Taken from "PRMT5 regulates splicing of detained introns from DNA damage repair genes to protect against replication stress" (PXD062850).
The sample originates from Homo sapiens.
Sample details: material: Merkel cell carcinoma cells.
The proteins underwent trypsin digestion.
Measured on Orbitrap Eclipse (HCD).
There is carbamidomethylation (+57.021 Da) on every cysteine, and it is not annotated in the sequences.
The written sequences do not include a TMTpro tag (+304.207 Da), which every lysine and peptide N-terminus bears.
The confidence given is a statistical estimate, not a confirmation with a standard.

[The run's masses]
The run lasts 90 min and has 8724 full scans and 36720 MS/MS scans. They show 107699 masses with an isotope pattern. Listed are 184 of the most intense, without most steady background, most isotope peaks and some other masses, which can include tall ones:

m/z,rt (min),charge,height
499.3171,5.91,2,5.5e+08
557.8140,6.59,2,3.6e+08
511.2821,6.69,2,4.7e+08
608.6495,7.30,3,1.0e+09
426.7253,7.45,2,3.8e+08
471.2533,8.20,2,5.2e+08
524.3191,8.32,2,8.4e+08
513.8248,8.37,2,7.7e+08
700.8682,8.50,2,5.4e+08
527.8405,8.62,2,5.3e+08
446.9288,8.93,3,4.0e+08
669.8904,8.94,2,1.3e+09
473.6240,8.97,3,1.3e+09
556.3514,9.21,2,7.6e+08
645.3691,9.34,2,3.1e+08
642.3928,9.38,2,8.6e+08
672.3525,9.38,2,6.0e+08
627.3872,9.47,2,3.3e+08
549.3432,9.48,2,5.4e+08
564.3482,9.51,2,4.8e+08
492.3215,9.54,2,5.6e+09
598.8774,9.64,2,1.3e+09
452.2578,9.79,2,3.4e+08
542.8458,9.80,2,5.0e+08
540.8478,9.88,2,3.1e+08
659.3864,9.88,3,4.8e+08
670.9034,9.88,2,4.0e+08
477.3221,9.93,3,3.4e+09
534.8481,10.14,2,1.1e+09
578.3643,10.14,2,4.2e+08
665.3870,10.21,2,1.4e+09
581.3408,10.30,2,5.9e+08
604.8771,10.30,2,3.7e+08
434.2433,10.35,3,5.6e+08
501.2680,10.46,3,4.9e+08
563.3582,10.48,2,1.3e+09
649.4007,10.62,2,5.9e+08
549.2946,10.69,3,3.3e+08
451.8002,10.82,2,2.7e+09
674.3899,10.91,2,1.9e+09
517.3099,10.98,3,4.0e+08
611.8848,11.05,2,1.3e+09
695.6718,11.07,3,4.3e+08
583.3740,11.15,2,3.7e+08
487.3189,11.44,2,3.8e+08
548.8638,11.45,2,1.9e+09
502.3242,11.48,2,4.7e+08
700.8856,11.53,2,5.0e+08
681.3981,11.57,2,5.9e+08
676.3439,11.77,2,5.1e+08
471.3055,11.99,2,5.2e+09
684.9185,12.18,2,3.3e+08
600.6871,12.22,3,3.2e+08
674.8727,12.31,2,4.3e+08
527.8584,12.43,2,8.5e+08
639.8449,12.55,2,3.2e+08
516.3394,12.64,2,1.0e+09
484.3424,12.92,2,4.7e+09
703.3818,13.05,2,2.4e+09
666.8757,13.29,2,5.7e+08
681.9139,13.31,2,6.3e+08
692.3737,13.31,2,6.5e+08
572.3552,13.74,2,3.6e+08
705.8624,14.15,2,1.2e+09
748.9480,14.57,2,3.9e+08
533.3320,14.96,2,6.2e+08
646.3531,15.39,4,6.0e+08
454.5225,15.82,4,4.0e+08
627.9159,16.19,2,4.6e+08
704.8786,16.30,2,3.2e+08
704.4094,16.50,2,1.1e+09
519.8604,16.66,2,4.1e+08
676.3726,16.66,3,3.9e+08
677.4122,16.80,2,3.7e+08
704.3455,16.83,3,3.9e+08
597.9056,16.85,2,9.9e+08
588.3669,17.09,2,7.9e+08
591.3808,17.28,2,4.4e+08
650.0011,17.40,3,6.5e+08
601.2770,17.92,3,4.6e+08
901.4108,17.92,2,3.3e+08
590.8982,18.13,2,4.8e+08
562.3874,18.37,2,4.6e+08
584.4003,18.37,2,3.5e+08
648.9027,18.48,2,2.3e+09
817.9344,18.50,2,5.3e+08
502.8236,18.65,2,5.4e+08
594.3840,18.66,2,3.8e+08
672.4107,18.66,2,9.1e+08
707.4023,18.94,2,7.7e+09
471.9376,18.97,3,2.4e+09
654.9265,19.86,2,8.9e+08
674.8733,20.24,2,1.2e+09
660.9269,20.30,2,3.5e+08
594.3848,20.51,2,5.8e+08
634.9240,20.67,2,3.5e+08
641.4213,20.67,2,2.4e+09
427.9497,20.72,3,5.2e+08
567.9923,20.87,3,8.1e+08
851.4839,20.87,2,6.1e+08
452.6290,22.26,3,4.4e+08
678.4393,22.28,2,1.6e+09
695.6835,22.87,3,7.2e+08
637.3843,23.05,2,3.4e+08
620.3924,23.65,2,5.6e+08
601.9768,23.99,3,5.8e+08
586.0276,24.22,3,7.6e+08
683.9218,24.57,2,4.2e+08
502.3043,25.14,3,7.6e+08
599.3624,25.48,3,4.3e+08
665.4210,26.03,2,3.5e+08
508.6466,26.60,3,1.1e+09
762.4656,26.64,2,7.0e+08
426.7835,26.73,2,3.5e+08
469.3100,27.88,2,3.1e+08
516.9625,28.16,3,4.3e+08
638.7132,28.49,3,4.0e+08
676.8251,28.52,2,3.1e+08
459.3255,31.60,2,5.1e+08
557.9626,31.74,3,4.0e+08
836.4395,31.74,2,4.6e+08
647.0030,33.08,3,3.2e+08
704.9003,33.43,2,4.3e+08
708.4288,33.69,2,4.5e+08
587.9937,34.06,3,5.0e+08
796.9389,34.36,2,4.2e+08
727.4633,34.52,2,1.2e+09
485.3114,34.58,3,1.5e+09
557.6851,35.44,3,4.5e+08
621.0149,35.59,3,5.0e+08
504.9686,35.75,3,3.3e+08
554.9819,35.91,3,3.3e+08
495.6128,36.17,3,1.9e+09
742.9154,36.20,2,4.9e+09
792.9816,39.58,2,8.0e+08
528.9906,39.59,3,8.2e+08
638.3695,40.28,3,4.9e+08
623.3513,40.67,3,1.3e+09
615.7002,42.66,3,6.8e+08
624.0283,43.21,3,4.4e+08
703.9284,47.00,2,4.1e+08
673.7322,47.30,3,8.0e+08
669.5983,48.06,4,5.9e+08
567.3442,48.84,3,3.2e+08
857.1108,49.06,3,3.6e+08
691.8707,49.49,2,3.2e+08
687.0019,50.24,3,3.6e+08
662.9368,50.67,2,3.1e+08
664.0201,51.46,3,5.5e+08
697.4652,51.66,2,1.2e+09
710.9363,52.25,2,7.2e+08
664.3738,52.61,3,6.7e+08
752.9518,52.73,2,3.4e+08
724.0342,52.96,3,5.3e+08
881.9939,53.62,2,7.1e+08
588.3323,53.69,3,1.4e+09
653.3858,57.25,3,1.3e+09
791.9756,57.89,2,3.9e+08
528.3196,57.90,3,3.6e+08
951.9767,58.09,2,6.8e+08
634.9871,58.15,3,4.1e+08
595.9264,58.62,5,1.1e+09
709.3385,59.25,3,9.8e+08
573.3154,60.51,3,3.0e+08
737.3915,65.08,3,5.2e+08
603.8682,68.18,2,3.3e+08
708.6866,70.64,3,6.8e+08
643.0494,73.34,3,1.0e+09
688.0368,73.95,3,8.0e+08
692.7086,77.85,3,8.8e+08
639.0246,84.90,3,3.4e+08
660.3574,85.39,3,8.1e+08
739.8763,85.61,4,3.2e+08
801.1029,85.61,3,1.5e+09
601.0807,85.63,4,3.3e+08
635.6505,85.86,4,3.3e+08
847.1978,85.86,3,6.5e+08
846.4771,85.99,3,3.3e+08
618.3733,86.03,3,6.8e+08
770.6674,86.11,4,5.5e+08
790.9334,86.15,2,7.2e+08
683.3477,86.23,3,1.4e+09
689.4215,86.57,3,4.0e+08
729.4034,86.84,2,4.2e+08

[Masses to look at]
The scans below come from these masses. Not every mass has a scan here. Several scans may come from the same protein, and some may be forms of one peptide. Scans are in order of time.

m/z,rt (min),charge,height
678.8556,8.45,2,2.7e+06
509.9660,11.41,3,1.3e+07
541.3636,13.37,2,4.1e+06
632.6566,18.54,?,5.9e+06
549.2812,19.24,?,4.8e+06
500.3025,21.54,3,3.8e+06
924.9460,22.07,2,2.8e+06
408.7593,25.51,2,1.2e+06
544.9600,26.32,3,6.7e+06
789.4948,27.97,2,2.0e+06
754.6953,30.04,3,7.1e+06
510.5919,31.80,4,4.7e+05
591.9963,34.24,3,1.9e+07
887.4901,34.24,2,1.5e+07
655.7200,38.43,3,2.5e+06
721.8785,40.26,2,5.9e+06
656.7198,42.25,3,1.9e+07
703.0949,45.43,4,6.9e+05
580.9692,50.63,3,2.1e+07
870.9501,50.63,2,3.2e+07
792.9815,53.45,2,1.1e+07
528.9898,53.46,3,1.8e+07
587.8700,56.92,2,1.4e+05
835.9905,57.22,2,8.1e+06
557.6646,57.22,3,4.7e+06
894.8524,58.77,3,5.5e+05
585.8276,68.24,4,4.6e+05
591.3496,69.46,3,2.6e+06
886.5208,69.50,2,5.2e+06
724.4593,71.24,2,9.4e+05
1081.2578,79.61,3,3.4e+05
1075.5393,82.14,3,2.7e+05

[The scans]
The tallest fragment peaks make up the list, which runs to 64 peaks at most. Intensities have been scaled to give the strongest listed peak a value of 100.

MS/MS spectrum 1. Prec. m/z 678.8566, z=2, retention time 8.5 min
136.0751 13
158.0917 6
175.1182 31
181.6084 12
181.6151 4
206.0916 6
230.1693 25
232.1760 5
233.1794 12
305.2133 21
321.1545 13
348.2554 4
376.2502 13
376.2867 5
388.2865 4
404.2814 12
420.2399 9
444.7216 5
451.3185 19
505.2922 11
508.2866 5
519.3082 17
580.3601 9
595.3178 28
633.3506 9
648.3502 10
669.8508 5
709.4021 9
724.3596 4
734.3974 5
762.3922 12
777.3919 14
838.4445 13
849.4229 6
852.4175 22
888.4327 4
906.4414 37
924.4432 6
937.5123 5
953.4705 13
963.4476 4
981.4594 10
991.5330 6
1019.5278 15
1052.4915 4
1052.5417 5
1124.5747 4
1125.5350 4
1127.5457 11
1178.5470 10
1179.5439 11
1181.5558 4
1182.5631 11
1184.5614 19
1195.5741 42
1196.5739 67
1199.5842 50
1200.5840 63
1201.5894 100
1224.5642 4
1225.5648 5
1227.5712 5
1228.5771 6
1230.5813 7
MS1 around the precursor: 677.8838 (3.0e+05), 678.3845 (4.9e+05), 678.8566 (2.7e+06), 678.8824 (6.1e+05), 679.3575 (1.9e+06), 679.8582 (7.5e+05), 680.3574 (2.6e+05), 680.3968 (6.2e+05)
Annotation:
Y immonium	136.0751
y1-NH3	158.0917
y1	175.1182
intact tag	305.2133
y2-NH3	321.1545
a1	348.2554
b1	376.2502
b2	505.2922
y4	508.2866
y5	595.3178
b3	633.3506
parent-H2O^2+	669.8508
y6	724.3596
a4	734.3974
b4	762.3922
b5	849.4229
y7	852.4175
b6-H2O	888.4327
b6	906.4414
y8-H2O	963.4476
y8	981.4594
a7	991.5330
b7	1019.5278
Likeliest peptide: AEQESGLYR
Certainty: very high
Protein: Midasin (MDN1, Q9NU22)

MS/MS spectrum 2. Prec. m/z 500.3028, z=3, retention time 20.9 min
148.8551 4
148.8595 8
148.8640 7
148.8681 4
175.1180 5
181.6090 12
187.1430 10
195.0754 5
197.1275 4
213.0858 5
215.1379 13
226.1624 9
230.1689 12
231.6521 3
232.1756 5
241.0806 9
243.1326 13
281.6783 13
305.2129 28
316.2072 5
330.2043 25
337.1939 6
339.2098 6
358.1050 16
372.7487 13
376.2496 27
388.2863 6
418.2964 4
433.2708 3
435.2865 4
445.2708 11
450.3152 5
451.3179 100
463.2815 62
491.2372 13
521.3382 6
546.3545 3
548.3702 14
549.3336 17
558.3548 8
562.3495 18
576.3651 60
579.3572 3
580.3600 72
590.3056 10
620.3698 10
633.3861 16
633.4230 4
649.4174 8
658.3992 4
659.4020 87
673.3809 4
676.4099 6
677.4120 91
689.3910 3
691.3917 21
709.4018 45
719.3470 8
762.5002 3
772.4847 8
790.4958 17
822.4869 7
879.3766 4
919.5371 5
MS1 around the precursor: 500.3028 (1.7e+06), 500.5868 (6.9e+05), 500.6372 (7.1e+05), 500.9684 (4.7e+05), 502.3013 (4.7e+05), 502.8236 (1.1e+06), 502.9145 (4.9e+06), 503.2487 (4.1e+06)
Annotation:
internal-LT-CO	187.1430
internal-LT-H2O	197.1275
internal-LT	215.1379
y1^2+	226.1624
internal-LE	243.1326
y2-H2O^2+	281.6783
intact tag	305.2129
b1	376.2496
a2	435.2865
b2-H2O	445.2708
y1	451.3179
b2	463.2815
a3	548.3702
b3-H2O	558.3548
y2-H2O	562.3495
b3	576.3651
y2	580.3600
a4	649.4174
b4-H2O	659.4020
b4	677.4120
y3-H2O	691.3917
y3	709.4018
a5	762.5002
b5-H2O	772.4847
b5	790.4958
y4	822.4869
b6	919.5371
Likeliest peptide: ASLTLEEK
Certainty: very high
Protein: SCY1-like protein 2 (SCYL2, Q6P3W7)

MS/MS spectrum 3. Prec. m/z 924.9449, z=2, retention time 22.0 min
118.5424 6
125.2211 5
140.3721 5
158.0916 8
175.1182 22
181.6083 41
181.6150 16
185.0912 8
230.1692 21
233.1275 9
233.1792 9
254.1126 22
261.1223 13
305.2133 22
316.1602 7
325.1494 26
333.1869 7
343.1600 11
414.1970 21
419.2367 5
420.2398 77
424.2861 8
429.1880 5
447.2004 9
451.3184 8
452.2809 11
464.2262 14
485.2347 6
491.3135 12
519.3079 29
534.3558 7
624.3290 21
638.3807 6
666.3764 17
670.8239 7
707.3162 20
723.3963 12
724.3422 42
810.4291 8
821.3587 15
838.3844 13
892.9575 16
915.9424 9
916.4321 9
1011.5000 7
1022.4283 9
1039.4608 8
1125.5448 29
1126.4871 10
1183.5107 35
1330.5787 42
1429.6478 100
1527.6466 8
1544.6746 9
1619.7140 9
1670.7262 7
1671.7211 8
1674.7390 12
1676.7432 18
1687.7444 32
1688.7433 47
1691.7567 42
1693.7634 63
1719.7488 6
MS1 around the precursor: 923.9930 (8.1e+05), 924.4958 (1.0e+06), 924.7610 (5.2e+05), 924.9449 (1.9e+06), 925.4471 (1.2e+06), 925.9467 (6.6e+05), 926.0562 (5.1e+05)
Annotation:
y1-NH3	158.0916
y1	175.1182
internal-PY-CO	233.1275
internal-PY	261.1223
intact tag	305.2133
y3-NH3	316.1602
y3	333.1869
b1	420.2398
y4-NH3	447.2004
y4	464.2262
a2	491.3135
b2	519.3079
a3	638.3807
b3	666.3764
y6-NH3	707.3162
b4	723.3963
y6	724.3422
b5	810.4291
y7-NH3	821.3587
y7	838.3844
parent-H2O^2+	915.9424
parent-NH3^2+	916.4321
b7	1011.5000
y9-NH3	1022.4283
y9	1039.4608
b8	1125.5448
y10	1126.4871
y11	1183.5107
y12	1330.5787
y13	1429.6478
Likeliest peptide: DVFGSNSNPYMGTR
Certainty: very high
Protein: Midasin (MDN1, Q9NU22)

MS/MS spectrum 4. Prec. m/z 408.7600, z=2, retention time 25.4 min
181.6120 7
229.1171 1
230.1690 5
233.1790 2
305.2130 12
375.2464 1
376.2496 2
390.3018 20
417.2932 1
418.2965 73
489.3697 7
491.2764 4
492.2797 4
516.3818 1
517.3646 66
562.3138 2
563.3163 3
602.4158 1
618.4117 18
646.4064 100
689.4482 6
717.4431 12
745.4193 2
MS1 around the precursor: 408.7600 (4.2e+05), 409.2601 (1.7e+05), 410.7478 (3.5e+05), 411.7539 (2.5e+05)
Annotation: none made
Likeliest peptide: unidentified

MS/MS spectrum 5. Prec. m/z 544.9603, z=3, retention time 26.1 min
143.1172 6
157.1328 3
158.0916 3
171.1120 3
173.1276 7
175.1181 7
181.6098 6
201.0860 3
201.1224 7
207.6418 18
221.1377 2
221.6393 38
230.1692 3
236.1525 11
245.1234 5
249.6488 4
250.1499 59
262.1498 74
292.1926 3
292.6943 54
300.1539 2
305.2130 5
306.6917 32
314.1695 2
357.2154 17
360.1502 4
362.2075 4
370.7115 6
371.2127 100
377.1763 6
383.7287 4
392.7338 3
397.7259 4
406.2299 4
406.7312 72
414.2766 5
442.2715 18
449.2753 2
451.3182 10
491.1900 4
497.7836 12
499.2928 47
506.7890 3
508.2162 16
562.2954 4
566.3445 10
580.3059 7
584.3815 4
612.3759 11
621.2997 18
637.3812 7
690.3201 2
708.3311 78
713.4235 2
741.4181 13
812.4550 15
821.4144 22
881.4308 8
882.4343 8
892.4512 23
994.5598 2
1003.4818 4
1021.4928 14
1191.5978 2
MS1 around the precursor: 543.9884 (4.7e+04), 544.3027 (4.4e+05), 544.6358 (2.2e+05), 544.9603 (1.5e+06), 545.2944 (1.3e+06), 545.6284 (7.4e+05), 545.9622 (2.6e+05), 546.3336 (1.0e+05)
Annotation:
internal-GL-CO	143.1172
y1-NH3	158.0916
internal-GL	171.1120
internal-IS-CO	173.1276
y1	175.1181
internal-EA	201.0860
internal-IS	201.1224
b1^2+	221.6393
y2-NH3	245.1234
b2^2+	250.1499
y2	262.1498
internal-GLE	300.1539
intact tag	305.2130
b3^2+	306.6917
internal-LEA	314.1695
y3-NH3	360.1502
b4-H2O^2+	362.2075
b4^2+	371.2127
y3	377.1763
b5-H2O^2+	397.7259
b5^2+	406.7312
a1	414.2766
b1	442.2715
y4-NH3	491.1900
b7-H2O^2+	497.7836
b2	499.2928
b7^2+	506.7890
y4	508.2162
a3	584.3815
b3	612.3759
y5	621.2997
y6-H2O	690.3201
y6	708.3311
a4	713.4235
b4	741.4181
b5	812.4550
y7	821.4144
y8	892.4512
b7-H2O	994.5598
y9-H2O	1003.4818
y9	1021.4928
y11	1191.5978
Likeliest peptide: HGLEAISIMDSR
Certainty: very high
Protein: Valine--tRNA ligase (VARS1, P26640)

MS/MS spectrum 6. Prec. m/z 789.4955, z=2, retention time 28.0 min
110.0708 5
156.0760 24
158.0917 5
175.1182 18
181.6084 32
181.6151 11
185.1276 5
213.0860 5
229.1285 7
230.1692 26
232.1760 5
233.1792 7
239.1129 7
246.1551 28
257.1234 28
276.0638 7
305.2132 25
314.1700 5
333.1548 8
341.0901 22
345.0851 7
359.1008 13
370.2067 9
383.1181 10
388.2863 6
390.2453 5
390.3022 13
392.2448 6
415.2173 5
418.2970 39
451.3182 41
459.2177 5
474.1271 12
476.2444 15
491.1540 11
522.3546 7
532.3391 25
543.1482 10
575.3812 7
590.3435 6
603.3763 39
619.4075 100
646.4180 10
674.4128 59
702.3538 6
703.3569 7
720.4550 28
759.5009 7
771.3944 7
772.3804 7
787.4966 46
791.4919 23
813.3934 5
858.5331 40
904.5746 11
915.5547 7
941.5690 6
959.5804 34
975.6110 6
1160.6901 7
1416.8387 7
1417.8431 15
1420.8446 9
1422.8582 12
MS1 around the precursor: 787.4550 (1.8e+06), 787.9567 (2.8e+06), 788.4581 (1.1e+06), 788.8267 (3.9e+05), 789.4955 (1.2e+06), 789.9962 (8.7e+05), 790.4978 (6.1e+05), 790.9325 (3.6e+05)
Annotation:
internal-AL	185.1276
internal-NAA	257.1234
intact tag	305.2132
internal-NAAL	370.2067
a1	390.3022
b1	418.2970
y1	451.3182
y2	522.3546
b2	532.3391
a3	575.3812
b3	603.3763
y3	619.4075
a4	646.4180
b4	674.4128
y4	720.4550
a5	759.5009
b5	787.4966
y5	791.4919
b6	858.5331
y6	904.5746
b7-H2O	941.5690
b7	959.5804
y7	975.6110
y9	1160.6901
Likeliest peptide: LNAALATPAK
Certainty: very high
Protein: Midasin (MDN1, Q9NU22)

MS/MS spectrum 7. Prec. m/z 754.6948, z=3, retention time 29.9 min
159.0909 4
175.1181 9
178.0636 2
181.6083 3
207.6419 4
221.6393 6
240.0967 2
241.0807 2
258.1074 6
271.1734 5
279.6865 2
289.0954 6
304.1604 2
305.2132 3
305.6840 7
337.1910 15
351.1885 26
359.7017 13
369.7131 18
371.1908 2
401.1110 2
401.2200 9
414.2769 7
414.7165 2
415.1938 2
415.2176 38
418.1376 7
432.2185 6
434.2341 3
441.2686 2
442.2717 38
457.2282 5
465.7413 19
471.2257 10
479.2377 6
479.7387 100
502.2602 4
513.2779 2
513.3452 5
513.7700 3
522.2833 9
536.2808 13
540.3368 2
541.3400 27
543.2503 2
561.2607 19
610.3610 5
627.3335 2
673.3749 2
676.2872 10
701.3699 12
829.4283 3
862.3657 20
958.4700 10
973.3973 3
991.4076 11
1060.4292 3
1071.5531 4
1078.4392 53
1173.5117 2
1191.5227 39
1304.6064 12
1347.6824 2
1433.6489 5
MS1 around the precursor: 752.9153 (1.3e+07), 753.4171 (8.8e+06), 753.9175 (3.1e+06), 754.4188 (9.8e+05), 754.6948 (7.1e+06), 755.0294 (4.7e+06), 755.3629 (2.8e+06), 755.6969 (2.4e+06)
Annotation:
W immonium	159.0909
y1	175.1181
b1^2+	221.6393
internal-QE-H2O	240.0967
internal-QE	258.1074
b2^2+	271.1734
internal-CQ	289.0954
y2	304.1604
intact tag	305.2132
b3^2+	351.1885
internal-QEI	371.1908
a1	414.2769
y3-NH3	415.1938
b4^2+	415.2176
internal-CQE	418.1376
y3	432.2185
b1	442.2717
b5-NH3^2+	471.2257
b5^2+	479.7387
a2	513.3452
b6^2+	536.2808
b2	541.3400
y4-H2O	543.2503
y4	561.2607
b8-H2O^2+	627.3335
a3	673.3749
y5	676.2872
b3	701.3699
b4	829.4283
y6	862.3657
b5	958.4700
y7-H2O	973.3973
y7	991.4076
y8-H2O	1060.4292
b6	1071.5531
y8	1078.4392
y9-H2O	1173.5117
y9	1191.5227
y10	1304.6064
y11	1433.6489
Likeliest peptide: HVCQEIISEWDEQER
Certainty: very high
Protein: Midasin (MDN1, Q9NU22)

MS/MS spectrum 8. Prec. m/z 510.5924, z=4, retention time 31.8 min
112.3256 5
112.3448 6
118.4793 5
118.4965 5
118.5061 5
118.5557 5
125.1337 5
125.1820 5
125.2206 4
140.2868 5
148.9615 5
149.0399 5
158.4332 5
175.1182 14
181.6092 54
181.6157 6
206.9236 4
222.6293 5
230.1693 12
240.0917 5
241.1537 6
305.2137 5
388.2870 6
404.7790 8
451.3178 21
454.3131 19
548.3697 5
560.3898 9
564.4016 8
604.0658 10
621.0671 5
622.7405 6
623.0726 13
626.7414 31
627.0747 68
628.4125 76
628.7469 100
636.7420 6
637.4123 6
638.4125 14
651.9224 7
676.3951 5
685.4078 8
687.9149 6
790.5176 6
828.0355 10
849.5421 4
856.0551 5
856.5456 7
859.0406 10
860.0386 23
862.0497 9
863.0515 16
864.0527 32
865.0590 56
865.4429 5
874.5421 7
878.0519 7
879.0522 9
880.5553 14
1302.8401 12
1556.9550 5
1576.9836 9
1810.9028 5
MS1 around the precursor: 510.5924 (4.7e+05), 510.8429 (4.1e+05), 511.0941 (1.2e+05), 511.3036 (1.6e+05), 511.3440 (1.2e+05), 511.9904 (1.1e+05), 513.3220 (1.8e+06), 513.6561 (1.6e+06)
Annotation:
y1	175.1182
intact tag	305.2137
b2^2+	404.7790
b3^2+	454.3131
b5^2+	560.3898
y9^2+	651.9224
y4	849.5421
y9	1302.8401
Likeliest peptide: KAVLVALKER
Certainty: high
Protein: Valine--tRNA ligase (VARS1, P26640)

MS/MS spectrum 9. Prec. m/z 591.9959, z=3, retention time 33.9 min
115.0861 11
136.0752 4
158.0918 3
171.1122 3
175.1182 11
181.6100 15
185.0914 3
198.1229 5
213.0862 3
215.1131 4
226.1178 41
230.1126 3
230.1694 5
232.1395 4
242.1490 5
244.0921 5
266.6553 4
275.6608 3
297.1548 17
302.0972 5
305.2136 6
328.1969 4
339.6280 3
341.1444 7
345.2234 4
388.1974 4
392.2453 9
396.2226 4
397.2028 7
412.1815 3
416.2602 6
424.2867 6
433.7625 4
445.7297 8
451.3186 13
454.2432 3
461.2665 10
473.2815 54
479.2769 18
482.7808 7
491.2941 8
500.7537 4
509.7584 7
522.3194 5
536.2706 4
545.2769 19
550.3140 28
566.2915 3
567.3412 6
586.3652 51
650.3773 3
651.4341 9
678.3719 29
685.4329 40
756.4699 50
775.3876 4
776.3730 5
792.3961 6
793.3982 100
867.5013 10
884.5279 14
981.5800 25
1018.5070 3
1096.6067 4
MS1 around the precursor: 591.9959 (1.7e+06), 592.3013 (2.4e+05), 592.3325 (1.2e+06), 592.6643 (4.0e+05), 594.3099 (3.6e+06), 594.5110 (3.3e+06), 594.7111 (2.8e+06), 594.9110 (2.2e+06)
Annotation:
y1-NH3	158.0918
internal-AV	171.1122
y1	175.1182
internal-DP-CO	185.0914
internal-PQ-CO	198.1229
internal-DP	213.0862
y2-NH3	215.1131
internal-PQ	226.1178
y2	232.1395
internal-LGA	242.1490
internal-QD	244.0921
internal-PQA	297.1548
intact tag	305.2136
y3-NH3	328.1969
internal-QDP	341.1444
y3	345.2234
b1	392.2453
internal-PQAV	396.2226
internal-AQDP	412.1815
y4	416.2602
b2-H2O	461.2665
y5	473.2815
b2	479.2769
y10-NH3^2+	482.7808
y10^2+	491.2941
a3	522.3194
b3	550.3140
y6	586.3652
a4	650.3773
b4	678.3719
y7	685.4329
y8	756.4699
b5-H2O	775.3876
b5-NH3	776.3730
b5	793.3982
y9-NH3	867.5013
y9	884.5279
y10	981.5800
b7	1018.5070
y11	1096.6067
Likeliest peptide: SSAQDPQAVLGALGR
Certainty: very high
Protein: Valine--tRNA ligase (VARS1, P26640)

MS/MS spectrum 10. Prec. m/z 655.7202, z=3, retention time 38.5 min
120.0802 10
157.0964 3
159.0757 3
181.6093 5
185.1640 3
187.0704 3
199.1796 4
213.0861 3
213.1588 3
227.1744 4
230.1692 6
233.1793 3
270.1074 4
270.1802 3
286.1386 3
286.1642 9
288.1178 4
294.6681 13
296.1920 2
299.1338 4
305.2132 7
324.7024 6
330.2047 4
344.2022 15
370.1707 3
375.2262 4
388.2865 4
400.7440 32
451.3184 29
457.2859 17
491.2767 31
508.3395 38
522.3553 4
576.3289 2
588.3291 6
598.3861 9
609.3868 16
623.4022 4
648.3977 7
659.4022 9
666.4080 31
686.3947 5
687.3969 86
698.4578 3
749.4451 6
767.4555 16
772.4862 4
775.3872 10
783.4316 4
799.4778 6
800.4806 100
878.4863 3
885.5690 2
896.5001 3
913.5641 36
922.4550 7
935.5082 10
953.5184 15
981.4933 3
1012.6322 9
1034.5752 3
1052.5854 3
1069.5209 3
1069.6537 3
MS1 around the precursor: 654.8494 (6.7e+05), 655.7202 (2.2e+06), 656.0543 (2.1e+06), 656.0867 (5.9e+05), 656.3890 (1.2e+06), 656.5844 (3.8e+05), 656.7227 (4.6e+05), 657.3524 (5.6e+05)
Annotation:
internal-VG	157.0964
internal-TG	159.0757
internal-VL-CO	185.1640
internal-GE	187.0704
internal-LL-CO	199.1796
internal-VL	213.1588
internal-LL	227.1744
internal-GET-H2O	270.1074
internal-LVG	270.1802
internal-VGE	286.1386
internal-GET	288.1178
y3-H2O^2+	296.1920
intact tag	305.2132
y4-H2O^2+	324.7024
y5-H2O^2+	375.2262
y1	451.3184
b2	491.2767
y2	508.3395
b3	588.3291
y3	609.3868
y4-H2O	648.3977
a4	659.4022
y4	666.4080
b4	687.3969
y5-H2O	749.4451
y5	767.4555
a5	772.4862
b5	800.4806
y6-H2O	878.4863
a6	885.5690
y6	896.5001
b6	913.5641
y7-H2O	935.5082
y7	953.5184
b7	1012.6322
y8-H2O	1034.5752
y8	1052.5854
b8	1069.6537
Likeliest peptide: GEPVLLVGETGTGK
Certainty: very high
Protein: Midasin (MDN1, Q9NU22)

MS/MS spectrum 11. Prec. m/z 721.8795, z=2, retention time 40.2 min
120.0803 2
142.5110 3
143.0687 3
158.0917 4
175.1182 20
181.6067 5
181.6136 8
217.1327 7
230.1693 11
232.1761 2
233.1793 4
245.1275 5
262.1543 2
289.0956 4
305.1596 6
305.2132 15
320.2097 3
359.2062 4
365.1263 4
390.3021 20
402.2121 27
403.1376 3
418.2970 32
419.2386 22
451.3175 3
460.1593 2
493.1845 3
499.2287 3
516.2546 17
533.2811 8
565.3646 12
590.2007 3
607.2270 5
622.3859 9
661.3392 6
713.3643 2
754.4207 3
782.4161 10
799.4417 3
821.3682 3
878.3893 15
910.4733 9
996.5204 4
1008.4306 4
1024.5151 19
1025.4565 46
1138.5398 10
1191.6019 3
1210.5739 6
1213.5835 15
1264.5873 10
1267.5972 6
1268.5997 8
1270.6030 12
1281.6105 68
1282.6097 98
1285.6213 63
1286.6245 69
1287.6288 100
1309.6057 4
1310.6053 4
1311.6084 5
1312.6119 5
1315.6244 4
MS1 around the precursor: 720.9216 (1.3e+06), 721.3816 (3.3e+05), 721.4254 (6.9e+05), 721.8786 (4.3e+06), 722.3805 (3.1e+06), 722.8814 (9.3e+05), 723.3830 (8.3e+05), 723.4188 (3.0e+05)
Annotation:
F immonium	120.0803
y1-NH3	158.0917
y1	175.1182
y2-NH3	305.1596
intact tag	305.2132
internal-FGC	365.1263
a1	390.3021
y3-NH3	402.2121
internal-CQN	403.1376
b1	418.2970
y3	419.2386
internal-GCQN	460.1593
internal-FGCQ	493.1845
y4-NH3	516.2546
y4	533.2811
b2	565.3646
b3	622.3859
y5	661.3392
parent-NH3^2+	713.3643
a4	754.4207
b4	782.4161
y6	821.3682
y7	878.3893
b5	910.4733
a6	996.5204
y8-NH3	1008.4306
b6	1024.5151
y8	1025.4565
Likeliest peptide: IFGCQNPFR
Certainty: very high
Protein: Midasin (MDN1, Q9NU22)

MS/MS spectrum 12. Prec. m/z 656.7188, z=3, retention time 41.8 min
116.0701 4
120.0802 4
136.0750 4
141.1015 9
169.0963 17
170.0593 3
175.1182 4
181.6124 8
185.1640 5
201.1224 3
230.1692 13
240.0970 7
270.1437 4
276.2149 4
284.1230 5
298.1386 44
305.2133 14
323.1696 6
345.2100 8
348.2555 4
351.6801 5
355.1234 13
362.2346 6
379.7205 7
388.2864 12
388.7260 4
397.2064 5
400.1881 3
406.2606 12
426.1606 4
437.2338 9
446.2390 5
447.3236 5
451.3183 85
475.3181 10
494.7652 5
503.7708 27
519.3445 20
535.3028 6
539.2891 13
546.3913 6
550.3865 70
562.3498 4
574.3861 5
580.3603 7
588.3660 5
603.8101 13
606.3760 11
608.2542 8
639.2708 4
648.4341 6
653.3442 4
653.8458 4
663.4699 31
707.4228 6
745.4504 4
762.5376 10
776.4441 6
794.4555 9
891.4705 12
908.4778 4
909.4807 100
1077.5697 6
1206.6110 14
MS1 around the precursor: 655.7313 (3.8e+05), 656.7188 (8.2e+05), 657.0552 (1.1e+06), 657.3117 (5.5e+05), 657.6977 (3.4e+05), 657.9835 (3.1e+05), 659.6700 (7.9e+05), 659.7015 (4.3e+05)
Annotation:
internal-PA-CO	141.1015
internal-PA	169.0963
internal-IS	201.1224
internal-DPA	284.1230
internal-PAE	298.1386
intact tag	305.2133
internal-PAEV	397.2064
b1	406.2606
y1	451.3183
b2	519.3445
y2	550.3865
b3-H2O	588.3660
b3	606.3760
y3	663.4699
b4	707.4228
y4	762.5376
b5-H2O	776.4441
b5	794.4555
b6-H2O	891.4705
b6	909.4807
b8	1077.5697
b9	1206.6110
Likeliest peptide: TISTSDPAEVLVK
Certainty: very high
Protein: Protein LYRIC (MTDH, Q86UE4)

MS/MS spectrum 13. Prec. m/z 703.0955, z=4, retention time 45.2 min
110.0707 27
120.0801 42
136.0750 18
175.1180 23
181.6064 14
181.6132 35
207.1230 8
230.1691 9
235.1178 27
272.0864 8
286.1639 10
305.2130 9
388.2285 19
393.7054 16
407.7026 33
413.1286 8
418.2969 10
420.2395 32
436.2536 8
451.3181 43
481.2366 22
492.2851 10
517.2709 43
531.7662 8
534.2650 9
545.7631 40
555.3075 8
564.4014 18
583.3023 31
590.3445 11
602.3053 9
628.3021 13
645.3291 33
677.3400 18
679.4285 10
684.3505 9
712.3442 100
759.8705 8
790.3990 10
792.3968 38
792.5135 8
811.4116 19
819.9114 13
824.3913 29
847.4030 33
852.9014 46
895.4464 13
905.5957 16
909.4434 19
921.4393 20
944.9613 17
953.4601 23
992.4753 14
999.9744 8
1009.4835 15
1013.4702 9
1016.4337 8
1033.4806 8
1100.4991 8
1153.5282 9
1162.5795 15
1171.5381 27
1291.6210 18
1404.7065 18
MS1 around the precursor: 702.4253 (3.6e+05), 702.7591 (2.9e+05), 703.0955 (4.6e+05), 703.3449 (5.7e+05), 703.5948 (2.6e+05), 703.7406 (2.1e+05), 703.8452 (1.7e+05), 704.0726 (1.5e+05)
Annotation:
H immonium	110.0707
F immonium	120.0801
Y immonium	136.0750
y1	175.1180
internal-PH-CO	207.1230
internal-PH	235.1178
intact tag	305.2130
y3	388.2285
b1	420.2395
y4	517.2709
internal-PHLEG	534.2650
a2	555.3075
b2	583.3023
y5-NH3	628.3021
y5	645.3291
a3	684.3505
b3	712.3442
b11^2+	759.8705
y6	792.3968
b4	811.4116
y14^2+	819.9114
b12^2+	824.3913
b13^2+	852.9014
b14^2+	909.4434
y7	921.4393
b15^2+	944.9613
y8	992.4753
y18^2+	999.9744
b16^2+	1009.4835
b6	1013.4702
b7	1100.4991
b8-H2O	1153.5282
y10	1162.5795
b8	1171.5381
y11	1291.6210
y12	1404.7065
Likeliest peptide: DYEVSDSAPHLEGLAEFQENVR
Certainty: very high
Protein: Kinetochore protein Spc25 (SPC25, Q9HBM1)

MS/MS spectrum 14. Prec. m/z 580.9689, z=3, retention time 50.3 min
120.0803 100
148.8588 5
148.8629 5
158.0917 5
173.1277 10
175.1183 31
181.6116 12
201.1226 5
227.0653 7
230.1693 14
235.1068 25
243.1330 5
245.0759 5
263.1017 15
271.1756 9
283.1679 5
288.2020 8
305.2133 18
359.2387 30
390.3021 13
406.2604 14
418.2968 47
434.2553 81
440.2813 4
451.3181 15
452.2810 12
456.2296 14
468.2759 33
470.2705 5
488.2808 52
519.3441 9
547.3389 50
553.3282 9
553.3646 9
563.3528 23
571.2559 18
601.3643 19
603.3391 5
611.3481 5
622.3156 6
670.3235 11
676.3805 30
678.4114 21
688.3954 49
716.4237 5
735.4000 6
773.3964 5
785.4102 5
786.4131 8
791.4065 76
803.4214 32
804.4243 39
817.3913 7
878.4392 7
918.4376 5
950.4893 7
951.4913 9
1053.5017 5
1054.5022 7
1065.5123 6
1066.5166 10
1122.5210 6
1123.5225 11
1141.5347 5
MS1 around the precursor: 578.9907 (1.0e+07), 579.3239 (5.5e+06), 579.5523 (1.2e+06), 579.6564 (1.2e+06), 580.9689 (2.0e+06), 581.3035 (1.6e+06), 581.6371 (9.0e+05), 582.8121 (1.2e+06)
Annotation:
F immonium	120.0803
y1-NH3	158.0917
internal-SL-CO	173.1277
y1	175.1183
internal-SL	201.1226
internal-ED-H2O	227.0653
internal-DF-CO	235.1068
internal-IE	243.1330
internal-ED	245.0759
internal-DF	263.1017
y2-NH3	271.1756
y2	288.2020
intact tag	305.2133
y3	359.2387
a1	406.2604
b1	434.2553
y4-H2O	470.2705
y4	488.2808
a2	519.3441
b2	547.3389
y5	601.3643
b3	676.3805
y6	688.3954
b4-H2O	773.3964
y7-H2O	785.4102
b4	791.4065
y7	803.4214
y8	950.4893
b6	1053.5017
b6 isotope	1054.5022
y9	1065.5123
b7-H2O	1122.5210
Likeliest peptide: EIEDFDSLEALR
Certainty: very high
Protein: Ran GTPase-activating protein 1 (RANGAP1, P46060)

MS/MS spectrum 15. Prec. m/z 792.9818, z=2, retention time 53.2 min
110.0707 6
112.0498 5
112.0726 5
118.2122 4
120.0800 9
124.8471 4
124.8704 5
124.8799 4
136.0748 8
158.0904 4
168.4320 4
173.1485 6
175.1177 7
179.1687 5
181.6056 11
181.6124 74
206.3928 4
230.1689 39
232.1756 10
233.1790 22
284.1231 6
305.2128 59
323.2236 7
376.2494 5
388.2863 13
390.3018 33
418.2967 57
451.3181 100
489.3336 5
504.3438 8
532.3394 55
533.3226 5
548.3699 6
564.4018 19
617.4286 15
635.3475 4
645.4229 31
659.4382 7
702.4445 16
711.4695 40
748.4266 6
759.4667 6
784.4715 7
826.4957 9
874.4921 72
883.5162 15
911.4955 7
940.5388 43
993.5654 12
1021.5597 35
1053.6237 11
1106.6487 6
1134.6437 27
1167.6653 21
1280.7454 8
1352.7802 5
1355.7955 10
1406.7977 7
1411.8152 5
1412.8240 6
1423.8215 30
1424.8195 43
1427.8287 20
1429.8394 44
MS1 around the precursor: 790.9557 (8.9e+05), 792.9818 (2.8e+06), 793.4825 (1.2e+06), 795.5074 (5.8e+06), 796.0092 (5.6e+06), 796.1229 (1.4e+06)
Annotation:
F immonium	120.0800
intact tag	305.2128
a1	390.3018
b1	418.2967
y1	451.3181
a2	504.3438
b2	532.3394
y2	564.4018
a3	617.4286
b3	645.4229
b4	702.4445
y3	711.4695
b5	759.4667
parent-NH3^2+	784.4715
y4	826.4957
b6	874.4921
y5	883.5162
y6	940.5388
a7	993.5654
b7	1021.5597
y7	1053.6237
a8	1106.6487
b8	1134.6437
y8	1167.6653
Likeliest peptide: LNLGGDFIK
Certainty: very high
Protein: Protein YIPF4 (YIPF4, Q9BSR8)

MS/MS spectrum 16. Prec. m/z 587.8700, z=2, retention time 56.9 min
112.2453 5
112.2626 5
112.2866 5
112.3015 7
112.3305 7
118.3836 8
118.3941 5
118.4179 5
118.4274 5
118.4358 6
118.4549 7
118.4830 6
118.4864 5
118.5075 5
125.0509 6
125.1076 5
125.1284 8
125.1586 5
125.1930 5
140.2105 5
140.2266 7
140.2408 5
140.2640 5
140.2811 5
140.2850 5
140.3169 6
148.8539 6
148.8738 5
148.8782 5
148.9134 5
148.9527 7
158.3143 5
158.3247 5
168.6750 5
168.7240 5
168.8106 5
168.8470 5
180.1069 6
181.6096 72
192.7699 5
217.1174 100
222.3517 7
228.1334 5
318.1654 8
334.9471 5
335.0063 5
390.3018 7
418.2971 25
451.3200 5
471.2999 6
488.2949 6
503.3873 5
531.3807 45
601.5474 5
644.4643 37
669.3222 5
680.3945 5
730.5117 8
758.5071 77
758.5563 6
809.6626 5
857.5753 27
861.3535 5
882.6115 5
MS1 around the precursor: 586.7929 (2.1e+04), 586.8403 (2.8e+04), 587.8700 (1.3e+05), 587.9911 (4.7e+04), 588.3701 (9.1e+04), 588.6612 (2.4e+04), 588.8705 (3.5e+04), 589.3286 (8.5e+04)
Annotation:
y2	217.1174
internal-LN	228.1334
y3	318.1654
a1	390.3018
b1	418.2971
a2	503.3873
b2	531.3807
b3	644.4643
a4	730.5117
b4	758.5071
b5	857.5753
Likeliest peptide: LLLNVTPT
Certainty: very high
Protein: SCY1-like protein 2 (SCYL2, Q6P3W7)

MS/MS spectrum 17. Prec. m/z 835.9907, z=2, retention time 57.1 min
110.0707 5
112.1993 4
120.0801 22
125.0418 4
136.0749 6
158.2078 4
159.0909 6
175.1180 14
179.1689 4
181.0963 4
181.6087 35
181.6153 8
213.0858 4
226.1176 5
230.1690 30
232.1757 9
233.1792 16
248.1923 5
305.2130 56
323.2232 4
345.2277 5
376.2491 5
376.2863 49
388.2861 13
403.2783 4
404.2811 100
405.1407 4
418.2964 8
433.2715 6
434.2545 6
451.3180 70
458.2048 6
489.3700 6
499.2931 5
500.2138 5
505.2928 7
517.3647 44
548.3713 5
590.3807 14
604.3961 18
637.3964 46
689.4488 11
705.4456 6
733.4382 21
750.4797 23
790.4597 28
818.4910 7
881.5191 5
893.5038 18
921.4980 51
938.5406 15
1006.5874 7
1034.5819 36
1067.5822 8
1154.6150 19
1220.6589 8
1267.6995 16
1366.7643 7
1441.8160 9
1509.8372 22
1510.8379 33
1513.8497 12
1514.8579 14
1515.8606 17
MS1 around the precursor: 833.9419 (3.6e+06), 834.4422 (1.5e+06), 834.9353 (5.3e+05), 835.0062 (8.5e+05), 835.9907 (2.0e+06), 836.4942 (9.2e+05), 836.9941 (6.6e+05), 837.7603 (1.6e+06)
Annotation:
W immonium	159.0909
intact tag	305.2130
a1	376.2863
b1	404.2811
internal-SEGM	405.1407
y1	451.3180
a2	489.3700
b2	517.3647
b3	604.3961
y2	637.3964
a4	705.4456
b4	733.4382
y3	750.4797
b5	790.4597
y4	881.5191
a6	893.5038
b6	921.4980
y5	938.5406
a7	1006.5874
b7	1034.5819
y6	1067.5822
y7	1154.6150
b8	1220.6589
y8	1267.6995
Likeliest peptide: VISEGMLWK
Certainty: very high
Protein: F-box/WD repeat-containing protein 11 (FBXW11, Q9UKB1)

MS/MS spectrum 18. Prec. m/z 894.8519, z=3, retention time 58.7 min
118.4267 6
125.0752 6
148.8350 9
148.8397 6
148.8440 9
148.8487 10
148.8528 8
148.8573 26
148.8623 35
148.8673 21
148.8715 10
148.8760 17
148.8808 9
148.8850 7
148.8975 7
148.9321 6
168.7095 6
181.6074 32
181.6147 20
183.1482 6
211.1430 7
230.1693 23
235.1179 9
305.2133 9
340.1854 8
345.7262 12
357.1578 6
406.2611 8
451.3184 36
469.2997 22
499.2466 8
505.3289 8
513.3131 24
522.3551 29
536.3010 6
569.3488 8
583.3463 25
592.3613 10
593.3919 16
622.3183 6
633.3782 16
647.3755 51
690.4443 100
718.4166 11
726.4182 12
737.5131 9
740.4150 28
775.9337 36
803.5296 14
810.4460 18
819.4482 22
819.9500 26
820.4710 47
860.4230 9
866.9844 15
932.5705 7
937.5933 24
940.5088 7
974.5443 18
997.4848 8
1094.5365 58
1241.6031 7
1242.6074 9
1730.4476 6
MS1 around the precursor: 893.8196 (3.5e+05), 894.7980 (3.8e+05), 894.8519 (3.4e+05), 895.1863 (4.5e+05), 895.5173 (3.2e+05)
Annotation:
internal-LP-CO	183.1482
internal-LP	211.1430
intact tag	305.2133
internal-ELP	340.1854
y4^2+	345.7262
internal-PMQ	357.1578
y1	451.3184
b3^2+	469.2997
y2-NH3	505.3289
y2	522.3551
b5^2+	583.3463
y3	593.3919
b6^2+	647.3755
y4	690.4443
b1	737.5131
b7^2+	740.4150
b8^2+	775.9337
y5	803.5296
b9-H2O^2+	810.4460
b9^2+	819.4482
b9^2+ isotope	819.9500
b10-H2O^2+	866.9844
y6	932.5705
b3	937.5933
b11^2+	940.5088
Likeliest peptide: KAEPMQWASLELPAAK
Certainty: very high
Protein: Cysteine and histidine-rich domain-containing protein 1 (CHORDC1, Q9UHD1)

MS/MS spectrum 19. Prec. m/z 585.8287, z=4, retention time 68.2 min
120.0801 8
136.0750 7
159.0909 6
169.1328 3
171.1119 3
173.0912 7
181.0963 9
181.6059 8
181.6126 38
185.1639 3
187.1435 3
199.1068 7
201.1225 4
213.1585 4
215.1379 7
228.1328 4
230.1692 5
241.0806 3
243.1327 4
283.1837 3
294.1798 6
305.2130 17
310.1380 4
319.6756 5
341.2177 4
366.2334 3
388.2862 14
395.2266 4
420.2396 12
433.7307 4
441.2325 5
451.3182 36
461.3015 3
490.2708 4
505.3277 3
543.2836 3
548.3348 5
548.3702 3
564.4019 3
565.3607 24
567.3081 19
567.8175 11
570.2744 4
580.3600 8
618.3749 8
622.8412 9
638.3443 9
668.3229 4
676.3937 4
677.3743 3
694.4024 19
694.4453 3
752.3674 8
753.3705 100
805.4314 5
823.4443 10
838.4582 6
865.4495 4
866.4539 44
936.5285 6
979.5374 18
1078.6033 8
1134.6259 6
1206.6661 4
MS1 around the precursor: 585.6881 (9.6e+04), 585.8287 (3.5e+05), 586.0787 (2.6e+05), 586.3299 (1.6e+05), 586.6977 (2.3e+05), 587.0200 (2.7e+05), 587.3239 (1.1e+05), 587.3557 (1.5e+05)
Annotation:
F immonium	120.0801
internal-PT-CO	171.1119
internal-PT-H2O	181.0963
internal-LV-CO	185.1639
internal-TL-CO	187.1435
internal-PT	199.1068
internal-LV	213.1585
internal-TL	215.1379
internal-VQ	228.1328
internal-LE	243.1327
y2^2+	283.1837
intact tag	305.2130
internal-LVQ	341.2177
b1	420.2396
internal-PTLE	441.2325
y1	451.3182
y2-NH3	548.3348
y2	565.3607
b2	567.3081
y7^2+	567.8175
internal-PTLEE	570.2744
y8-H2O^2+	622.8412
b3	638.3443
y3-H2O	676.3937
y3-NH3	677.3743
y3	694.4024
b4	753.3705
y4-H2O	805.4314
y4	823.4443
a5	838.4582
b5	866.4539
y5	936.5285
b6	979.5374
b7	1078.6033
y7	1134.6259
b8	1206.6661
Likeliest peptide: DFADILVQPTLEENK
Certainty: very high
Protein: Midasin (MDN1, Q9NU22)

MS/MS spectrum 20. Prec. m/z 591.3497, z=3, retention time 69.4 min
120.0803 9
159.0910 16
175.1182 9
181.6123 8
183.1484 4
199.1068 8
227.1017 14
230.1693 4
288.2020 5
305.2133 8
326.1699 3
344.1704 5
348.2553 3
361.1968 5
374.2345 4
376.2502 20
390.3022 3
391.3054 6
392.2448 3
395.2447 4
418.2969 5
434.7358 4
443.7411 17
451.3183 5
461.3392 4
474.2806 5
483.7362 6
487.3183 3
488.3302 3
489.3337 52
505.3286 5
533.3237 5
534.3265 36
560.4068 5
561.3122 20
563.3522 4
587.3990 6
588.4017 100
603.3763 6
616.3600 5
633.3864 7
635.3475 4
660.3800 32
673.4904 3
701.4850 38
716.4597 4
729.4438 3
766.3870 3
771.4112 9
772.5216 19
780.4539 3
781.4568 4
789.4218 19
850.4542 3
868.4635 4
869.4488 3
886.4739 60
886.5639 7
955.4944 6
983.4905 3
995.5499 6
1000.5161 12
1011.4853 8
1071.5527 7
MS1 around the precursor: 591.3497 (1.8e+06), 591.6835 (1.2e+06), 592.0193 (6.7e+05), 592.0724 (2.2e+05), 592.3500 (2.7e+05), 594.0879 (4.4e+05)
Annotation:
W immonium	159.0910
y1	175.1182
internal-PE-CO	199.1068
internal-PE	227.1017
intact tag	305.2133
internal-PEV	326.1699
y2-NH3	344.1704
a1	348.2553
y2	361.1968
b1	376.2502
y7-H2O^2+	434.7358
y7^2+	443.7411
a2	461.3392
y3	474.2806
b2	489.3337
a3	560.4068
y4	561.3122
b3	588.4017
y5	660.3800
a4	673.4904
b4	701.4850
y6-H2O	771.4112
b5	772.5216
y6	789.4218
y7-H2O	868.4635
y7-NH3	869.4488
y7	886.4739
b6	886.5639
y8-NH3	983.4905
y8	1000.5161
y9	1071.5527
Likeliest peptide: ALVLANPEVSLWR
Certainty: very high
Protein: Midasin (MDN1, Q9NU22)

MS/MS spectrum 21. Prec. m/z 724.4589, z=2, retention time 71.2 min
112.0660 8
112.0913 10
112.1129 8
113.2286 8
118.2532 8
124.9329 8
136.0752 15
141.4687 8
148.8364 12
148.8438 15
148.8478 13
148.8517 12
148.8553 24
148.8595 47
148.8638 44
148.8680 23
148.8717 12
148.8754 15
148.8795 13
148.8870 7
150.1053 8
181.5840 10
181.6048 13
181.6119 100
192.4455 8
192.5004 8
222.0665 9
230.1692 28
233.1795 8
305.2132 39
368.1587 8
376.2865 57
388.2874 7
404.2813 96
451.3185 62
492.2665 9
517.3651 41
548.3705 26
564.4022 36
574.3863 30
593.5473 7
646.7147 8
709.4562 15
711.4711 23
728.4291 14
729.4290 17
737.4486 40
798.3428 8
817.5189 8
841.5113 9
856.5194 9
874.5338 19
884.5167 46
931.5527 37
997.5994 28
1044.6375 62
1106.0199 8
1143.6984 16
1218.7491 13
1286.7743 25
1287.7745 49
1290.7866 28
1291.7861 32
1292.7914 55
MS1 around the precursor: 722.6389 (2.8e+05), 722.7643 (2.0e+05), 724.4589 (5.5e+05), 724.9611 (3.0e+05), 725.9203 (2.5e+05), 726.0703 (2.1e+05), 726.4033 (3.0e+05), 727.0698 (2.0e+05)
Annotation:
Y immonium	136.0752
intact tag	305.2132
internal-GYF	368.1587
a1	376.2865
b1	404.2813
y1	451.3185
b2	517.3651
y2	564.4022
b3	574.3863
a4	709.4562
y3	711.4711
b4	737.4486
y4-H2O	856.5194
y4	874.5338
b5	884.5167
y5	931.5527
b6	997.5994
y6	1044.6375
Likeliest peptide: VLGYFLK
Certainty: very high
Protein: Neurobeachin (NBEA, Q8NFP9)

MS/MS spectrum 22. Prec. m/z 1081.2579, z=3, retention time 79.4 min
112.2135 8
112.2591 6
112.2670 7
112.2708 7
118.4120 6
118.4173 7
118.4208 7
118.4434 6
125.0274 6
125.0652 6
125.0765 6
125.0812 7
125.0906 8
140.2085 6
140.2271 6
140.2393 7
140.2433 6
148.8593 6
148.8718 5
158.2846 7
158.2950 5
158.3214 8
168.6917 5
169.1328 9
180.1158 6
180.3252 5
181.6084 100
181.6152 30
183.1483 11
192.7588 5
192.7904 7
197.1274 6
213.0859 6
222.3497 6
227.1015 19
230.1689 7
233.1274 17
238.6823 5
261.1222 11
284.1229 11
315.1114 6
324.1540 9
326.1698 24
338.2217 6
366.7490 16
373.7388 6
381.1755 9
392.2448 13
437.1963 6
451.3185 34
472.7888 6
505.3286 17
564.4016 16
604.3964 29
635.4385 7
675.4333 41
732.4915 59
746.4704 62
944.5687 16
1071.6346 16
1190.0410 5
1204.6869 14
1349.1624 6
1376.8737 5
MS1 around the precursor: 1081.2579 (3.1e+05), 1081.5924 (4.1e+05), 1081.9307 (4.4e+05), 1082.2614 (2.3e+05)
Annotation:
internal-PV-CO	169.1328
internal-PV	197.1274
internal-PD	213.0859
internal-PE	227.1015
internal-PY-CO	233.1274
internal-PY	261.1222
internal-GPE	284.1229
internal-CGP	315.1114
internal-PEP	324.1540
internal-PVE	326.1698
y4^2+	366.7490
internal-GPEP	381.1755
b1	392.2448
y1	451.3185
y6^2+	472.7888
b2	505.3286
y2	564.4016
b3	604.3964
y3	635.4385
b4	675.4333
y4	732.4915
b5	746.4704
y6	944.5687
b8	1071.6346
y8	1204.6869
Likeliest peptide: SLVAAPVEIAECGPEPIPYPDPALK
Certainty: very high
Protein: Neurobeachin (NBEA, Q8NFP9)

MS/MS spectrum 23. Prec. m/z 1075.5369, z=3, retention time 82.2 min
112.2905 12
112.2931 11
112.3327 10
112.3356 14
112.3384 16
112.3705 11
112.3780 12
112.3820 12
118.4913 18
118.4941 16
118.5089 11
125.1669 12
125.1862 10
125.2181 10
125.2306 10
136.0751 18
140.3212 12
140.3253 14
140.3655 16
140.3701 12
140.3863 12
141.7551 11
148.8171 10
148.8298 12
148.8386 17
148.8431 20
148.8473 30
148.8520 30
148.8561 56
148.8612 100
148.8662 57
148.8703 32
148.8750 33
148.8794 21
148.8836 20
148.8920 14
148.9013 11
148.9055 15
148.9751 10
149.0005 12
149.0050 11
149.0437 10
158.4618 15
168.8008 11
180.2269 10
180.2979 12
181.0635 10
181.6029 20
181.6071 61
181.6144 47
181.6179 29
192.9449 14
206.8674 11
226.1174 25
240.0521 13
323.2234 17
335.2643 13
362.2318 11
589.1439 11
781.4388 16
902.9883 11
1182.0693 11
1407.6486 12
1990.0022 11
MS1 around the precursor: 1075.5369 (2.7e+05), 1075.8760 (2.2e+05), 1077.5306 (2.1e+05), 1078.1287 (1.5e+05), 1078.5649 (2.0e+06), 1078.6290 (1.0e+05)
Annotation: none made
Likeliest peptide: unidentified

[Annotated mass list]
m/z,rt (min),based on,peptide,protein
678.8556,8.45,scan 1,AEQESGLYR,MDN1
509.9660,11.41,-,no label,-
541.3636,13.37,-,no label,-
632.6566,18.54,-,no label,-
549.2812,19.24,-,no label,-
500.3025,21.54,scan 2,ASLTLEEK,SCYL2
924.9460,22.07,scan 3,DVFGSNSNPYMGTR,MDN1
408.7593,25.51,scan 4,no label,-
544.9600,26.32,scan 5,HGLEAISIMDSR,VARS1
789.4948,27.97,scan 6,LNAALATPAK,MDN1
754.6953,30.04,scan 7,HVCQEIISEWDEQER,MDN1
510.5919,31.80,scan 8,KAVLVALKER,VARS1
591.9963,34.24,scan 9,SSAQDPQAVLGALGR,VARS1
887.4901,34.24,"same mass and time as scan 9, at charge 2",SSAQDPQAVLGALGR,VARS1
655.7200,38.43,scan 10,GEPVLLVGETGTGK,MDN1
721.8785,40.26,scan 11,IFGCQNPFR,MDN1
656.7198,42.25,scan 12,TISTSDPAEVLVK,MTDH
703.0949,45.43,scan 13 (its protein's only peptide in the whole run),DYEVSDSAPHLEGLAEFQENVR,SPC25 (rests on one peptide)
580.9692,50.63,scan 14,EIEDFDSLEALR,RANGAP1
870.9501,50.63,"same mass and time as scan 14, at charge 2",EIEDFDSLEALR,RANGAP1
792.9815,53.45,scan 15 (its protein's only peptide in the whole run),LNLGGDFIK,YIPF4 (rests on one peptide)
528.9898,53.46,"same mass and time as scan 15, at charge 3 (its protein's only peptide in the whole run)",LNLGGDFIK,YIPF4 (rests on one peptide)
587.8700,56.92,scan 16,LLLNVTPT,SCYL2
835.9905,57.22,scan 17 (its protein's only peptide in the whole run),VISEGMLWK,FBXW11 (rests on one peptide)
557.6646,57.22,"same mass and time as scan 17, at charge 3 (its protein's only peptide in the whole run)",VISEGMLWK,FBXW11 (rests on one peptide)
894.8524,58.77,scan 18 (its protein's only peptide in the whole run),KAEPMQWASLELPAAK,CHORDC1 (rests on one peptide)
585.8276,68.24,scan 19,DFADILVQPTLEENK,MDN1
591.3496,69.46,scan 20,ALVLANPEVSLWR,MDN1
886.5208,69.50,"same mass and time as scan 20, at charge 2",ALVLANPEVSLWR,MDN1
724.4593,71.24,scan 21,VLGYFLK,NBEA
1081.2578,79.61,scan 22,SLVAAPVEIAECGPEPIPYPDPALK,NBEA
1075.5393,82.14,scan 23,no label,-

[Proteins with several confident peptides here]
- Scans 1, 3, 6, 7, 10, 11, 19 and 20: 8 peptides of Midasin (MDN1, Q9NU22). These scans cover residues 234-246, 670-683, 1864-1872, 1996-2009, 3526-3540, 3546-3554, 3584-3598 and 4206-4215 of its 5596 residues.
- Scans 2 and 16: 2 peptides of SCY1-like protein 2 (SCYL2, Q6P3W7). These scans cover residues 306-313 and 676-683 of its 929 residues.
- Scans 5, 8 and 9: 3 peptides of Valine--tRNA ligase (VARS1, P26640). These scans cover residues 123-137, 607-618 and 638-647 of its 1264 residues.
- Scans 21 and 22: 2 peptides of Neurobeachin (NBEA, Q8NFP9). These scans cover residues 768-774 and 1749-1773 of its 2946 residues.